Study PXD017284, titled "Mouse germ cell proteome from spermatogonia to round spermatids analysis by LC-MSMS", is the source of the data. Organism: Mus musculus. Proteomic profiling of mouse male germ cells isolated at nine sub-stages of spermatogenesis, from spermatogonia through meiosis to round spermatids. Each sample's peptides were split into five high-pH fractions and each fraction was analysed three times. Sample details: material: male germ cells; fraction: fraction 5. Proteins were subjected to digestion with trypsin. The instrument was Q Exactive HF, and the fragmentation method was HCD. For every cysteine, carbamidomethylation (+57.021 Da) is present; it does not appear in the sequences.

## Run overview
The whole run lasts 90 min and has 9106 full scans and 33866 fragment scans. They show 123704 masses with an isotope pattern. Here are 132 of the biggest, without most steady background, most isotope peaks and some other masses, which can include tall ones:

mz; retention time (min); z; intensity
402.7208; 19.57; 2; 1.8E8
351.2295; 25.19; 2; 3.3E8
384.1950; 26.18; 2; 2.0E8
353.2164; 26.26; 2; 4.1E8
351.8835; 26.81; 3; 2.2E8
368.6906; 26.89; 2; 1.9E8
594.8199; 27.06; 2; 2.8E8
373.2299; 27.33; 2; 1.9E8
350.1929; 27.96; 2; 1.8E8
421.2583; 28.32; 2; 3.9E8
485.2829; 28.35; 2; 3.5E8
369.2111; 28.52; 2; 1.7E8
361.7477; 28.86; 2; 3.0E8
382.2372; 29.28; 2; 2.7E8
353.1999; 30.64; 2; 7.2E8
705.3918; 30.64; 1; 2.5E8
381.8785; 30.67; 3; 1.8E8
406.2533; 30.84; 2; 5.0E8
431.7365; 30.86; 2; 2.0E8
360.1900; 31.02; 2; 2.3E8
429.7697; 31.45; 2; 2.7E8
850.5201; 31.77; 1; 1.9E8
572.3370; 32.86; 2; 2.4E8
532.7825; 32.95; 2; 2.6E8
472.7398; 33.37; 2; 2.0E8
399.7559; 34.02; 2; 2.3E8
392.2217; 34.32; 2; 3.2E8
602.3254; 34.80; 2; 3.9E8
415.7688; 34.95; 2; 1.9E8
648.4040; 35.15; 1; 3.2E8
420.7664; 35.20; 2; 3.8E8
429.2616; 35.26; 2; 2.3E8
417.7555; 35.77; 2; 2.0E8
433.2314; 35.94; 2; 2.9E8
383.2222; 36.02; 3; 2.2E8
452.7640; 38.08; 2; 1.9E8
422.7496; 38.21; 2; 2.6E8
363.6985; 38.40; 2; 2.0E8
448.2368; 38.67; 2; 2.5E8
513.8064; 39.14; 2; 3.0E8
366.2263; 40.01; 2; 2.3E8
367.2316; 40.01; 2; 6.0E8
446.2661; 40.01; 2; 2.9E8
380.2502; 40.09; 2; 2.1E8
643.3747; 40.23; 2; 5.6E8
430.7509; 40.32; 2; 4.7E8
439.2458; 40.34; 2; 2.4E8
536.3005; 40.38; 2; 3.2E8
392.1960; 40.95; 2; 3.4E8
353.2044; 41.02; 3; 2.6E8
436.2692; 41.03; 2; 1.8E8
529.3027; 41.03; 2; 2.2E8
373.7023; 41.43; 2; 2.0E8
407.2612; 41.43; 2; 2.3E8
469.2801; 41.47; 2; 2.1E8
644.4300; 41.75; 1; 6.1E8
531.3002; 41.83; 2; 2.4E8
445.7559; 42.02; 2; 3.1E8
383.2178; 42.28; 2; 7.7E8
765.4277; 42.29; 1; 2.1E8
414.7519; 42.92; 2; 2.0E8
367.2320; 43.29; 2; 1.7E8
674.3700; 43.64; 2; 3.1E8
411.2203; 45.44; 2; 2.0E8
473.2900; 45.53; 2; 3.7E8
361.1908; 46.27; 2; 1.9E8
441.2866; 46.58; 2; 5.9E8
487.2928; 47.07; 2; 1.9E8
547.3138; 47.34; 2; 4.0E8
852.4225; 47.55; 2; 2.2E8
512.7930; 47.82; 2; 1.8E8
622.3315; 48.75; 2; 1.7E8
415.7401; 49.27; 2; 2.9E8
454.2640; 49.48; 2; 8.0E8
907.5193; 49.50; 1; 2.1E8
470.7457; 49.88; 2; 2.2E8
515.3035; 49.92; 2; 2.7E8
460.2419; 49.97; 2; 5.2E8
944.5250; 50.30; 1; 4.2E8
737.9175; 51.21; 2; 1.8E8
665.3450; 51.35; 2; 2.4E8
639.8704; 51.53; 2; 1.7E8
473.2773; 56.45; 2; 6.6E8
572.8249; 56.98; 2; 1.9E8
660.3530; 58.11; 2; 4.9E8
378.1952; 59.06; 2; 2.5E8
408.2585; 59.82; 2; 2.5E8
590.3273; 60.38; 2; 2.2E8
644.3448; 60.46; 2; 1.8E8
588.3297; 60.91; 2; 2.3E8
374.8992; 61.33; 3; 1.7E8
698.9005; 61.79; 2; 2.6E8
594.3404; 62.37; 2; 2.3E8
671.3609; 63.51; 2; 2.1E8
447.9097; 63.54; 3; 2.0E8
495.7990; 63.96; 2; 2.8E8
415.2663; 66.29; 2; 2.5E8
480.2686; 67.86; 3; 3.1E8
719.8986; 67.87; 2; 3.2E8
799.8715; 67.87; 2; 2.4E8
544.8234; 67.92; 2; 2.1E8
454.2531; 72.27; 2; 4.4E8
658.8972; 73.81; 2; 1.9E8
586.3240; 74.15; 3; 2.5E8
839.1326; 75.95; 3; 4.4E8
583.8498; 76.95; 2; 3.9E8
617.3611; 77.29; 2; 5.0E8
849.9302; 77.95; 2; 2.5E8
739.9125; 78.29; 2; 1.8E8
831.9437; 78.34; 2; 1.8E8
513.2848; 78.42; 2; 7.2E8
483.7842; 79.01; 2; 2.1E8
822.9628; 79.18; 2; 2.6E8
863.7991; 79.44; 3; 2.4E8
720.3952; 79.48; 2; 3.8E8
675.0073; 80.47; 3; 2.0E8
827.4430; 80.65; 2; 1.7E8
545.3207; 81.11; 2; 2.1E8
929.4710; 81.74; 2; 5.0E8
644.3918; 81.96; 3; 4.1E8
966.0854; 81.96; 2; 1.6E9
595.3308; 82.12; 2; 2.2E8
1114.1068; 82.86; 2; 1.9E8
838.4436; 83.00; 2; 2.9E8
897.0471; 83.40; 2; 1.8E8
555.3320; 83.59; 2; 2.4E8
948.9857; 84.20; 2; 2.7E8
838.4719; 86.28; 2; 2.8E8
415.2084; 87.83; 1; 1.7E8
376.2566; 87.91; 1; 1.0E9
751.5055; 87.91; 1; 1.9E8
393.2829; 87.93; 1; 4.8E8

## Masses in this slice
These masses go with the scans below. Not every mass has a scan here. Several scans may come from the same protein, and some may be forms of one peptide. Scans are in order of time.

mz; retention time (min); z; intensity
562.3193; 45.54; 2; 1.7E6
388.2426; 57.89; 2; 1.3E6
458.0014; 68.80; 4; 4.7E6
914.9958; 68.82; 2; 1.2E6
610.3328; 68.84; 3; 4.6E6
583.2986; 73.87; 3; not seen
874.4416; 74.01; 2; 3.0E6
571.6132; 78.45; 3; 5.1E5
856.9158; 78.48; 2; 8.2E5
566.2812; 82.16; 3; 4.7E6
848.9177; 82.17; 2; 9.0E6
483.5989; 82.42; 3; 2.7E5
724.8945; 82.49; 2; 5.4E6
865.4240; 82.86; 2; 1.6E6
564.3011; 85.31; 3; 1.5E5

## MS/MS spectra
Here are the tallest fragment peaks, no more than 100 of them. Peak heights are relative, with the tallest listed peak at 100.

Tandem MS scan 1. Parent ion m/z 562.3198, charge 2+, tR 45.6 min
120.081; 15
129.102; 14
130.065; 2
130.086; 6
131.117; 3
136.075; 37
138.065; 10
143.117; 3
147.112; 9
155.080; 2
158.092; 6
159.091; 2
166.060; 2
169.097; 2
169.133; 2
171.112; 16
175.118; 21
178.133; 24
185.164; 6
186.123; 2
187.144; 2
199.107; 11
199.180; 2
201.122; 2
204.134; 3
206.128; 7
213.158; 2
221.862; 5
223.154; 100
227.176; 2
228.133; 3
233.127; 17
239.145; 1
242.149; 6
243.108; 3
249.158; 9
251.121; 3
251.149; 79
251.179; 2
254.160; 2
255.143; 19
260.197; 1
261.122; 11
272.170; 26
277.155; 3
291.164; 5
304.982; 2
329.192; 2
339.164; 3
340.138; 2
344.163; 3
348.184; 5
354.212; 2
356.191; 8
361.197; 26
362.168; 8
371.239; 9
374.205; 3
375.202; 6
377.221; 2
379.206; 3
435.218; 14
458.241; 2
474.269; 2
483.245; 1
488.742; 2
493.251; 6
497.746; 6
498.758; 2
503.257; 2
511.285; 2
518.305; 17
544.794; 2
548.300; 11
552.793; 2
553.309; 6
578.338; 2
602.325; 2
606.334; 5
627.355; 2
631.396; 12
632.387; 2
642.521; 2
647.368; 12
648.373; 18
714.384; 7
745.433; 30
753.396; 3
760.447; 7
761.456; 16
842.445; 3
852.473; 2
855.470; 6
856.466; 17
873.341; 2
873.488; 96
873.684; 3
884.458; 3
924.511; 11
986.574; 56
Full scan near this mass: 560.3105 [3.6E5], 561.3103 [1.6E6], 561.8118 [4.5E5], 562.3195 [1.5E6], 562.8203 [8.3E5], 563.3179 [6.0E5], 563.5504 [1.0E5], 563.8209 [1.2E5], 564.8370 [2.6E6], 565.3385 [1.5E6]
Assignments:
* 175.12 = y1
* 272.17 = y2
* 371.24 = y3
* 518.31 = y4
* 631.40 = y5
* 745.43 = y6
* 873.49 = y7
* 986.57 = y8
* 251.15 = b2
* 379.21 = b3
* 493.25 = b4
* 606.33 = b5
* 753.40 = b6
* 852.47 = b7
* 158.09 = y1-NH3
* 254.16 = y2-H2O
* 255.14 = y2-NH3
* 354.21 = y3-NH3
* 856.47 = y7-NH3
* 361.20 = b3-H2O
* 223.15 = a2
* 578.34 = a5
* 553.31 = precursor-H2O^2
* 228.13 = internal NL
* 242.15 = internal LQ
* 243.11 = internal QN
* 356.19 = internal LQN
* 375.20 = internal NLF
* 474.27 = internal NLFV
* 503.26 = internal QNLF
* 120.08 = imm. F
Peptide candidates:
1. HLQNLFVPR, 99%
Further peaks fit a co-eluting peptide: TPYIVLSGSGK, 2+, precursor 561.31. Ions: y1 147.11, b2 199.11, y2 204.13, y3 291.16, y4 348.18, b3 362.17, y5 435.22, y6 548.30, y7 647.37

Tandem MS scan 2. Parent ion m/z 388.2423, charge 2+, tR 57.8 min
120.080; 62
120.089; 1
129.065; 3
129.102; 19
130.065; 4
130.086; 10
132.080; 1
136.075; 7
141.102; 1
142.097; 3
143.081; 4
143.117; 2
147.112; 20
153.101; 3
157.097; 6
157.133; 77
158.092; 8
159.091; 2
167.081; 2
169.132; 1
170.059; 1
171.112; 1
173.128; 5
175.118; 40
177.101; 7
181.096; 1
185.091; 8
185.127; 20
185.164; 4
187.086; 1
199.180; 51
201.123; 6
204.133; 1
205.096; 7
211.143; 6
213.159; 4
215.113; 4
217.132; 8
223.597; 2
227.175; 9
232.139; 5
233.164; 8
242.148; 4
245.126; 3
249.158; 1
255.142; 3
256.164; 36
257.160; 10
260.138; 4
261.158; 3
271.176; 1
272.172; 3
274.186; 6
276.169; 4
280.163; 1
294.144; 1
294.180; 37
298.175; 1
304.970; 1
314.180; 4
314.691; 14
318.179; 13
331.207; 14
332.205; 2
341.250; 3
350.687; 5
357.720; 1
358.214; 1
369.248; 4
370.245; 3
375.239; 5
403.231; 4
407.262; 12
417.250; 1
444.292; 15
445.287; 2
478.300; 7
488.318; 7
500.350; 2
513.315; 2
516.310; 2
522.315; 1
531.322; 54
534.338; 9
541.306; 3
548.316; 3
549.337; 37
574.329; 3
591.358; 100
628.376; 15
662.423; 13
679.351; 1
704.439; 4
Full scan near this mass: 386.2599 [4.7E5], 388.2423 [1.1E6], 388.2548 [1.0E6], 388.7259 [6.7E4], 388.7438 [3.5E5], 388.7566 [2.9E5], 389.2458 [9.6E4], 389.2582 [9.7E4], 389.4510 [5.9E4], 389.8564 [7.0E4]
Assignments:
* 175.12 = y1
* 274.19 = y2
* 534.34 = y4
* 591.36 = y5
* 704.44 = y6
* 185.13 = b2
* 242.15 = b3
* 158.09 = y1-NH3
* 257.16 = y2-NH3
* 370.25 = y3-NH3
* 574.33 = y5-NH3
* 157.13 = a2
* 318.18 = internal LGF
* 417.25 = internal GFLV
* 120.08 = imm. F
Peptide candidates:
1. ALGFLVR, 90%
Further peaks fit a co-eluting peptide: IIAALFK, 2+, precursor 388.25. Ions: y1 147.11, b2 227.18, y2 294.18, b4 369.25, y3 407.26, y4 478.30, y5 549.34, y6 662.42

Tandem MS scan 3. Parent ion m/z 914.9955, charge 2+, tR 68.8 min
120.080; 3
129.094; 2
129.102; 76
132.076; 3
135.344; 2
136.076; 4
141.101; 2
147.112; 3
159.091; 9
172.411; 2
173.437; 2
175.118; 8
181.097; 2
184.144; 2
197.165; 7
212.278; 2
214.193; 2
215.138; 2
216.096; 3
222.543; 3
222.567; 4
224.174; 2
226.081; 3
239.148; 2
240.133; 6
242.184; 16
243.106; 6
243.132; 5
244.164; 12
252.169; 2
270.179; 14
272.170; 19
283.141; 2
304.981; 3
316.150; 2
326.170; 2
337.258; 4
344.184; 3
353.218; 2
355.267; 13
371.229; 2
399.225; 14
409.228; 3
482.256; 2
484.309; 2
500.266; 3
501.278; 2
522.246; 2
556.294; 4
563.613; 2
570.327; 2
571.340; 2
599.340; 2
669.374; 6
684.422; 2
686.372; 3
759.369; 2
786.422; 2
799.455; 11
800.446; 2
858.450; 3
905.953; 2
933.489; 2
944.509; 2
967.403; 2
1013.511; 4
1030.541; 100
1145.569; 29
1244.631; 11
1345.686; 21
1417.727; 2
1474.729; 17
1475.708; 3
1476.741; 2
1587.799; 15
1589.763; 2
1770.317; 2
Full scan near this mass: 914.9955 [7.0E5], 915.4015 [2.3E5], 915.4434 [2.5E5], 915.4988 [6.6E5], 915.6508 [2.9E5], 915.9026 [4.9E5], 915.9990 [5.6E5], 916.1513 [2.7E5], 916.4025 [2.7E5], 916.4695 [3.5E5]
Assignments:
* 175.12 = y1
* 272.17 = y2
* 409.23 = y3
* 556.29 = y4
* 669.37 = y5
* 933.49 = y7
* 1030.54 = y8
* 1145.57 = y9
* 1244.63 = y10
* 1345.69 = y11
* 1474.73 = y12
* 1587.80 = y13
* 858.45 = y14^2
* 242.18 = b2
* 355.27 = b3
* 484.31 = b4
* 684.42 = b6
* 799.46 = b7
* 1013.51 = y8-NH3
* 224.17 = b2-H2O
* 337.26 = b3-H2O
* 214.19 = a2
* 215.14 = internal LE-CO
* 243.13 = internal LE
* 316.15 = internal TVD
* 120.08 = imm. F
* 136.08 = imm. Y
Peptide candidates:
1. IKLETVDPTYIFHPR, 99%

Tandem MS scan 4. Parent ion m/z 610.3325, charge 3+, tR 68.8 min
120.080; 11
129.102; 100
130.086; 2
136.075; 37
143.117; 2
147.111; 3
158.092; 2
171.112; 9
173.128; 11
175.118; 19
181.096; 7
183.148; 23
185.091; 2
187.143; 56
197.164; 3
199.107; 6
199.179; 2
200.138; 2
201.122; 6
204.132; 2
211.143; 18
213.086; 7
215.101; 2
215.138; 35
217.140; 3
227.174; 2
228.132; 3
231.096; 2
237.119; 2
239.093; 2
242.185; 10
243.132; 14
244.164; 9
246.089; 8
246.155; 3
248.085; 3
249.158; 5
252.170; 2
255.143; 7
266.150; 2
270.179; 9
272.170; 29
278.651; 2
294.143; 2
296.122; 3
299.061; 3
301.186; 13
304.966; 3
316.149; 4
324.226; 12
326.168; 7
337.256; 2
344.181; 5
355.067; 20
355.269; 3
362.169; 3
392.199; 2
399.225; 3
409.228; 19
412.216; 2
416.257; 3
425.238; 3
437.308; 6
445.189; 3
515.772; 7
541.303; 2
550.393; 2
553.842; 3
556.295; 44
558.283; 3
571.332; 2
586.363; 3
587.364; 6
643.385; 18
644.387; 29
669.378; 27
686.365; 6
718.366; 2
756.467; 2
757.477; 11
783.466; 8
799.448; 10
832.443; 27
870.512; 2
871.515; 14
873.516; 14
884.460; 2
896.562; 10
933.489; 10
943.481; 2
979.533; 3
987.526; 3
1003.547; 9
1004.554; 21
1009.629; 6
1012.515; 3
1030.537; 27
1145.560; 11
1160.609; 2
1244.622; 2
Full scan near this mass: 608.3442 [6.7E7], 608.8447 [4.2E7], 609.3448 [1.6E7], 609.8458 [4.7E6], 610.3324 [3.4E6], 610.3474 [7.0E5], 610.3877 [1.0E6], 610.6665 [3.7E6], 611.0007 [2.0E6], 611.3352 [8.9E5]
The same neutral mass as scan 3, at another charge and at about the same time. The peaks in common include that scan's y2, y3, y4, y5, y7, y8, y9 and y10.
Assignments:
* 175.12 = y1
* 272.17 = y2
* 409.23 = y3
* 556.30 = y4
* 278.65 = y4^2
* 669.38 = y5
* 832.44 = y6
* 933.49 = y7
* 1030.54 = y8
* 515.77 = y8^2
* 1145.56 = y9
* 1244.62 = y10
* 242.19 = b2
* 355.27 = b3
* 799.45 = b7
* 1160.61 = b10
* 158.09 = y1-NH3
* 255.14 = y2-NH3
* 392.20 = y3-NH3
* 1012.52 = y8-H2O
* 337.26 = b3-H2O
* 979.53 = b9-H2O
* 316.15 = internal TVD
* 326.17 = internal LET-H2O
* 344.18 = internal LET
* 362.17 = internal PTY
* 445.19 = internal ETVD
* 120.08 = imm. F
* 136.08 = imm. Y
Peptide candidates:
1. IKLETVDPTYIFHPR, 99%

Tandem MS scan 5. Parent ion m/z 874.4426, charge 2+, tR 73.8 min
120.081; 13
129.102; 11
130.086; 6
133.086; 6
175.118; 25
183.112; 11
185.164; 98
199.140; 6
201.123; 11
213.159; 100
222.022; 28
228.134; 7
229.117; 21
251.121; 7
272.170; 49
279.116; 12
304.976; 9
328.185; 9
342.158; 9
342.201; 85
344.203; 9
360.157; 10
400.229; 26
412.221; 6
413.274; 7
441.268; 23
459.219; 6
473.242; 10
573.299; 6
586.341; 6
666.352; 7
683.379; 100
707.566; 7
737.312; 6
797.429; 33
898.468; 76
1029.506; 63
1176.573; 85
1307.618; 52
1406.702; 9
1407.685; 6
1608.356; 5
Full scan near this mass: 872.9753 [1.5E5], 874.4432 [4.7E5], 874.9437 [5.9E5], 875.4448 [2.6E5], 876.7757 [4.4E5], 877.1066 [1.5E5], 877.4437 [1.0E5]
Assignments:
* 175.12 = y1
* 272.17 = y2
* 400.23 = y3
* 683.38 = y6
* 797.43 = y7
* 898.47 = y8
* 1029.51 = y9
* 1176.57 = y10
* 1307.62 = y11
* 1406.70 = y12
* 213.16 = b2
* 342.20 = b3
* 441.27 = b4
* 666.35 = y6-NH3
* 185.16 = a2
* 413.27 = a4
* 201.12 = internal VE-CO
* 228.13 = internal VQ
* 229.12 = internal VE
* 251.12 = internal MF-CO
* 279.12 = internal MF
* 328.19 = internal VEV
* 360.16 = internal EVM
* 120.08 = imm. F
Peptide candidates:
1. LVEVMFMTNPSVQPR, 99%

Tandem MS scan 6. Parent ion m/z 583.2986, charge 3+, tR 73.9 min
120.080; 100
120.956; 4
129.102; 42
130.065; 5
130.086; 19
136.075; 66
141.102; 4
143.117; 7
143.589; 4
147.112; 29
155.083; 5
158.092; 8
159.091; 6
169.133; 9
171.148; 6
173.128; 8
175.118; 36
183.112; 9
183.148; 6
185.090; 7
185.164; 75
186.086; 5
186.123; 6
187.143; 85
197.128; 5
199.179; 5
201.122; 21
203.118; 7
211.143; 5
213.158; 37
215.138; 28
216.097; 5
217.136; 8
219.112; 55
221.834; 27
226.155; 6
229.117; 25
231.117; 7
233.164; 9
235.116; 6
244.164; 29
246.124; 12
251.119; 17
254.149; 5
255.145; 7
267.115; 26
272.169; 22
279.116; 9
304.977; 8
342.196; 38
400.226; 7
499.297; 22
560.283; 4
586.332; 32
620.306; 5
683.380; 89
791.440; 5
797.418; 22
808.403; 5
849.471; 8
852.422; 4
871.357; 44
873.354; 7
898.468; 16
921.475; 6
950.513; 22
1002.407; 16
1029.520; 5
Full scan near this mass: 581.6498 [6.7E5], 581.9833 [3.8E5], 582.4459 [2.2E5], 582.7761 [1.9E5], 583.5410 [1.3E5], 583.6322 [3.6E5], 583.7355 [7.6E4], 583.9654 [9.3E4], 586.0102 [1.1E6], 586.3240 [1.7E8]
Same neutral mass as scan 5, in a different charge state and at about the same time. The peaks in common include scan 5's b3, y1, y2, y3, y6, y7, y8 and y9.
Assignments:
* 175.12 = y1
* 272.17 = y2
* 400.23 = y3
* 499.30 = y4
* 586.33 = y5
* 683.38 = y6
* 797.42 = y7
* 898.47 = y8
* 1029.52 = y9
* 213.16 = b2
* 342.20 = b3
* 158.09 = y1-NH3
* 255.15 = y2-NH3
* 185.16 = a2
* 120.08 = imm. F
Peptide candidates:
1. LVEVMFMTNPSVQPR, 99%

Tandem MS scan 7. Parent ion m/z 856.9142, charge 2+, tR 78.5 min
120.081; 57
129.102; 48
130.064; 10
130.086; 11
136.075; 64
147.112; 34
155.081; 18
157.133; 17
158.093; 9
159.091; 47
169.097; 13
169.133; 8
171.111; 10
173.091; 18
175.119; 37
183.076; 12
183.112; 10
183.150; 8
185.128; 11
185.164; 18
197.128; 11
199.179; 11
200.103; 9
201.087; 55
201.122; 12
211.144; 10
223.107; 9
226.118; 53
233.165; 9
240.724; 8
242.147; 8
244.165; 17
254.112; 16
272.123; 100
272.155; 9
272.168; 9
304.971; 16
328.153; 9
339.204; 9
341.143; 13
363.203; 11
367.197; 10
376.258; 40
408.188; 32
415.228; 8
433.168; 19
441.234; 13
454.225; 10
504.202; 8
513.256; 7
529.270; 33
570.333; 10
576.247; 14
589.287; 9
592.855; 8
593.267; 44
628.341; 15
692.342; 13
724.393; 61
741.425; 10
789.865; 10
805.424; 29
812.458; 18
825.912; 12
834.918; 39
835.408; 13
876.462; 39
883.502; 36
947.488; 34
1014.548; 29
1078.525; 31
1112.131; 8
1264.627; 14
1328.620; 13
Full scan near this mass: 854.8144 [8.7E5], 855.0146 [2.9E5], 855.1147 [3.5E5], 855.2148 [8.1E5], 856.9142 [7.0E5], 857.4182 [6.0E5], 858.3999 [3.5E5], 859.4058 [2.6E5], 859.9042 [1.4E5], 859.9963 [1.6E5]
Assignments:
* 147.11 = y1
* 408.19 = y3
* 593.27 = y5
* 692.34 = y6
* 805.42 = y7
* 876.46 = y8
* 947.49 = y9
* 1078.53 = y10
* 1328.62 = y12
* 201.09 = b2
* 272.12 = b3
* 129.10 = y1-H2O
* 130.09 = y1-NH3
* 415.23 = y4-CH4SO
* 529.27 = y5-CH4SO
* 576.25 = y5-NH3
* 628.34 = y6-CH4SO
* 741.43 = y7-CH4SO
* 812.46 = y8-CH4SO
* 883.50 = y9-CH4SO
* 1264.63 = y12-CH4SO
* 183.08 = b2-H2O
* 254.11 = b3-H2O
* 367.20 = b4-H2O
* 454.23 = b5-H2O
* 173.09 = a2
* 136.08 = imm. Y
Peptide candidates:
1. EAALSYMAALVNANM(ox)K, 99%

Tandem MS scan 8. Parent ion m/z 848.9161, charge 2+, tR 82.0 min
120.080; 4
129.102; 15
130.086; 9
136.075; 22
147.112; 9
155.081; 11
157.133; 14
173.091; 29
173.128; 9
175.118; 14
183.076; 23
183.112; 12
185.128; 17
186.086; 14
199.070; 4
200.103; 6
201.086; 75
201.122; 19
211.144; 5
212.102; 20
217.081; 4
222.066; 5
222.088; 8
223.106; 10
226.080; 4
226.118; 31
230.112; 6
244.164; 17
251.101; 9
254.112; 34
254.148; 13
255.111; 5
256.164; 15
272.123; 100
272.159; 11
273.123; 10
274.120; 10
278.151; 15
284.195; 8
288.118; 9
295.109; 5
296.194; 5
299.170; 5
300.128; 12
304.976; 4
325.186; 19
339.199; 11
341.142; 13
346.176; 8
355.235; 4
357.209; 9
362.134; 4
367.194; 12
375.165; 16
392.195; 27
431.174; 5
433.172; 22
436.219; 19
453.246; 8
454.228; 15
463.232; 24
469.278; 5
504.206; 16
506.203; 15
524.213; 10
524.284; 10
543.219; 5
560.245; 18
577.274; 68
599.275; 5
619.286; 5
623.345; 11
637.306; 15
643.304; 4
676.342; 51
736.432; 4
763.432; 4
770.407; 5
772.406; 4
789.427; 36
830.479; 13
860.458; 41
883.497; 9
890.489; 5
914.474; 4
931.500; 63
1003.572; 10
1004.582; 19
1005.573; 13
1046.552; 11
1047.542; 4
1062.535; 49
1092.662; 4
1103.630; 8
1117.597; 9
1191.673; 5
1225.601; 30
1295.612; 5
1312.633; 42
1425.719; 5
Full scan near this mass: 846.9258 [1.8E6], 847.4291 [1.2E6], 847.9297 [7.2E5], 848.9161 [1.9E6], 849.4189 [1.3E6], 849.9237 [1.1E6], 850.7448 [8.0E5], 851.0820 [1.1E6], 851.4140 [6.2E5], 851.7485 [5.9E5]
Compared with scan 7, the neutral mass is about 16.00 Da lighter. Shared peaks include that scan's b2, b3 and y1. Shifted by that mass: scan 7's y3 to 392.20, y5 to 577.27, y6 to 676.34, y7 to 789.43, y8 to 860.46.
Assignments:
* 147.11 = y1
* 278.15 = y2
* 392.20 = y3
* 463.23 = y4
* 577.27 = y5
* 676.34 = y6
* 789.43 = y7
* 860.46 = y8
* 931.50 = y9
* 1062.54 = y10
* 1225.60 = y11
* 1312.63 = y12
* 1425.72 = y13
* 201.09 = b2
* 272.12 = b3
* 129.10 = y1-H2O
* 130.09 = y1-NH3
* 375.17 = y3-NH3
* 560.25 = y5-NH3
* 772.41 = y7-NH3
* 914.47 = y9-NH3
* 1295.61 = y12-NH3
* 183.08 = b2-H2O
* 254.11 = b3-H2O
* 367.19 = b4-H2O
* 454.23 = b5-H2O
* 173.09 = a2
* 157.13 = internal AL-CO
* 173.13 = internal LS-CO
* 183.11 = internal LS-H2O
* 185.13 = internal AL
* 186.09 = internal NA
* 201.12 = internal LS
* 223.11 = internal SY-CO
* 251.10 = internal SY
* 254.15 = internal ALS-H2O
* 256.16 = internal AAL
* 272.16 = internal ALS
* 274.12 = internal MAA
* 284.20 = internal ALV
* 295.11 = internal YM
* 300.13 = internal NAN
* 355.24 = internal AALV
* 136.08 = imm. Y
Peptide candidates:
1. EAALSYMAALVNANMK, 99%

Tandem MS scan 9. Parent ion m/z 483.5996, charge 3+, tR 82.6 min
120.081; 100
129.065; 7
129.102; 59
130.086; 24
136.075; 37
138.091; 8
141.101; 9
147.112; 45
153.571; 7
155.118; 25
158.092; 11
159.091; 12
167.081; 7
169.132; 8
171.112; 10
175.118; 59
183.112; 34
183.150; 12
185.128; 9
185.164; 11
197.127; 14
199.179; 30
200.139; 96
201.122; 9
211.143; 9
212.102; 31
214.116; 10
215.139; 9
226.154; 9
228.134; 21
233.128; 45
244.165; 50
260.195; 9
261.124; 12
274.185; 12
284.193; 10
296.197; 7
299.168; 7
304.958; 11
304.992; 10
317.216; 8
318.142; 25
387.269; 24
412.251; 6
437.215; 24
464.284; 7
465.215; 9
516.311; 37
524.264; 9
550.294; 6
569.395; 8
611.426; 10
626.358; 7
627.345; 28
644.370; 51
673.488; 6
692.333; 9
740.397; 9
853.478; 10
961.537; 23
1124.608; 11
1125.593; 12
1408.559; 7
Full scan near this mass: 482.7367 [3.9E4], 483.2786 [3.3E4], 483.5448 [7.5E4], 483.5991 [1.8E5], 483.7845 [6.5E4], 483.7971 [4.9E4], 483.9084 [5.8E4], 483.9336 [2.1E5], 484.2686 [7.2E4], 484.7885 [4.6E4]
Assignments:
* 175.12 = y1
* 274.19 = y2
* 387.27 = y3
* 516.31 = y4
* 644.37 = y5
* 961.54 = y8
* 1124.61 = y9
* 228.13 = b2
* 692.33 = b6
* 158.09 = y1-NH3
* 626.36 = y5-H2O
* 627.35 = y5-NH3
* 200.14 = a2
* 183.15 = internal LP-CO
* 211.14 = internal LP
* 233.13 = internal PY-CO
* 261.12 = internal PY
* 318.14 = internal PYG
* 120.08 = imm. F
* 136.08 = imm. Y
Peptide candidates:
1. NLPYGFIQELVR, 99%

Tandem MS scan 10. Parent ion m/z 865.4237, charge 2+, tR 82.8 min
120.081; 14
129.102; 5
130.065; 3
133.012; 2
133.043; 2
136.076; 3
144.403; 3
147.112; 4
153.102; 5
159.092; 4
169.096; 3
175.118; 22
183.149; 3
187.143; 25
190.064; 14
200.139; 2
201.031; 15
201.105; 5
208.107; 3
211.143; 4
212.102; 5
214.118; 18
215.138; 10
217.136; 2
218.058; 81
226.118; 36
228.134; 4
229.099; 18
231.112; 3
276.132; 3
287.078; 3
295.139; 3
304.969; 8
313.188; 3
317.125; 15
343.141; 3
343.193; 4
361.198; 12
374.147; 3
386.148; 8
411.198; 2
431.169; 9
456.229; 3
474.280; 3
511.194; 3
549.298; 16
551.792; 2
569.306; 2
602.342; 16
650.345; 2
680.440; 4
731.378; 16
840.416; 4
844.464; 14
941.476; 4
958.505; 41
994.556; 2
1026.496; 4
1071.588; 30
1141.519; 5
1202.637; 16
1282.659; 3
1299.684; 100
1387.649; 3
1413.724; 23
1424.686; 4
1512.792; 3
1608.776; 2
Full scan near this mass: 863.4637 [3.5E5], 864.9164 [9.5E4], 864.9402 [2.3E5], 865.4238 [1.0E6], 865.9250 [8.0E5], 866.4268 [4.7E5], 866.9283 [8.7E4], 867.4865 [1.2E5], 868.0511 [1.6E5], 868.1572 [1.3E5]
Assignments:
* 175.12 = y1
* 361.20 = y2
* 474.28 = y3
* 602.34 = y4
* 731.38 = y5
* 844.46 = y6
* 958.51 = y7
* 1071.59 = y8
* 1202.64 = y9
* 1299.68 = y10
* 650.35 = y10^2
* 1413.72 = y11
* 1512.79 = y12
* 218.06 = b2
* 317.13 = b3
* 431.17 = b4
* 941.48 = y7-NH3
* 1282.66 = y10-NH3
* 511.19 = b5-NH3
* 190.06 = a2
* 200.14 = internal IN-CO
* 201.11 = internal PM-CO
* 212.10 = internal NP
* 214.12 = internal VN
* 228.13 = internal IN
* 229.10 = internal PM
* 343.14 = internal NPM
* 374.15 = internal CVN
* 569.31 = internal PMINI
* 133.04 = imm. C(cam)
* 159.09 = imm. W
Peptide candidates:
1. GCVNPMINIEQLWR, 99%

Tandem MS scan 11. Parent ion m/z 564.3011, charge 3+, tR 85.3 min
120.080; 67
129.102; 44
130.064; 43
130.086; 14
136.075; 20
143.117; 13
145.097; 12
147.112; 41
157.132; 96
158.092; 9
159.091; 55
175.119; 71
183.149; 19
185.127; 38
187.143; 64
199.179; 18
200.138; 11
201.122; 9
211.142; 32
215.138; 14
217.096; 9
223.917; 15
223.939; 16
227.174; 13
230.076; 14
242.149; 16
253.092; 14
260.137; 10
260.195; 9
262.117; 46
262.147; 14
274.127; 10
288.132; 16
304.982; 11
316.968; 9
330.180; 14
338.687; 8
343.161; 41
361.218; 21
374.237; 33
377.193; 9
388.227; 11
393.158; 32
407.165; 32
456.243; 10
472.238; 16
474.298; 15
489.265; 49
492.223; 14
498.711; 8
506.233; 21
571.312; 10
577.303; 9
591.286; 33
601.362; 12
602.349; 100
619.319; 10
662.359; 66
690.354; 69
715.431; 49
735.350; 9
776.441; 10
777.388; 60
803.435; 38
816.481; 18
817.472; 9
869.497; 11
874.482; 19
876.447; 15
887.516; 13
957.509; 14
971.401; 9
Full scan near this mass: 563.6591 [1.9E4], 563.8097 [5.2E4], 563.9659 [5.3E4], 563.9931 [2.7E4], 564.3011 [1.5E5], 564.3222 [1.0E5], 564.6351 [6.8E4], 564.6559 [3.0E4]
Assignments:
* 175.12 = y1
* 262.15 = y2
* 361.22 = y3
* 474.30 = y4
* 662.36 = y6
* 777.39 = y7
* 876.45 = y8
* 262.12 = b2
* 393.16 = b3
* 492.22 = b4
* 158.09 = y1-NH3
* 120.08 = imm. F
Peptide candidates:
1. FNMVIPLVDGMIVSR, 99%
Further peaks fit a co-eluting peptide: AIGPHDVLATLLNNLK, 3+, precursor 563.66. Ions: y1 147.11, b2 185.13, b3 242.15, y2 260.20, y3 374.24, b6 591.29, y5 601.36, b7 690.35, b8 803.44

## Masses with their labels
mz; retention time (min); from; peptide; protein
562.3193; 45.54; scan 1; HLQNLFVPR; Ralgapb
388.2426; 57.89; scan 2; ALGFLVR; Ralgapb
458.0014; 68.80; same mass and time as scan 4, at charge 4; IKLETVDPTYIFHPR; Ube4b
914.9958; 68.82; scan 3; IKLETVDPTYIFHPR; Ube4b
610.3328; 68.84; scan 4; IKLETVDPTYIFHPR; Ube4b
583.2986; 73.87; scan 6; LVEVMFMTNPSVQPR; Ube4b
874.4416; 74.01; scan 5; LVEVMFMTNPSVQPR; Ube4b
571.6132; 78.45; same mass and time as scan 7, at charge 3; EAALSYMAALVNANM(ox)K; Ube4b
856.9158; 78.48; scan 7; EAALSYMAALVNANM(ox)K; Ube4b
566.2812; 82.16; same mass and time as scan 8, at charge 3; EAALSYMAALVNANMK; Ube4b
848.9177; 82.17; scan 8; EAALSYMAALVNANMK; Ube4b
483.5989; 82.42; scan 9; NLPYGFIQELVR; Ube4b
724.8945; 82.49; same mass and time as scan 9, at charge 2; NLPYGFIQELVR; Ube4b
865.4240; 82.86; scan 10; GCVNPMINIEQLWR; Cstf3
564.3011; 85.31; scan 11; FNMVIPLVDGMIVSR; Ralgapb

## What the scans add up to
- Scans 1, 2 and 11: 3 peptides of Ral GTPase-activating protein subunit beta (Ralgapb, Q8BQZ4). These scans cover residues 122-130, 1403-1417 and 1419-1425 of its 1484 residues.
- Scans 3, 4, 5, 6, 7, 8 and 9: 4 peptides of Ubiquitin conjugation factor E4 B (Ube4b, Q9ES00). These scans cover residues 367-378, 526-541, 572-586 and 805-819 of its 1173 residues.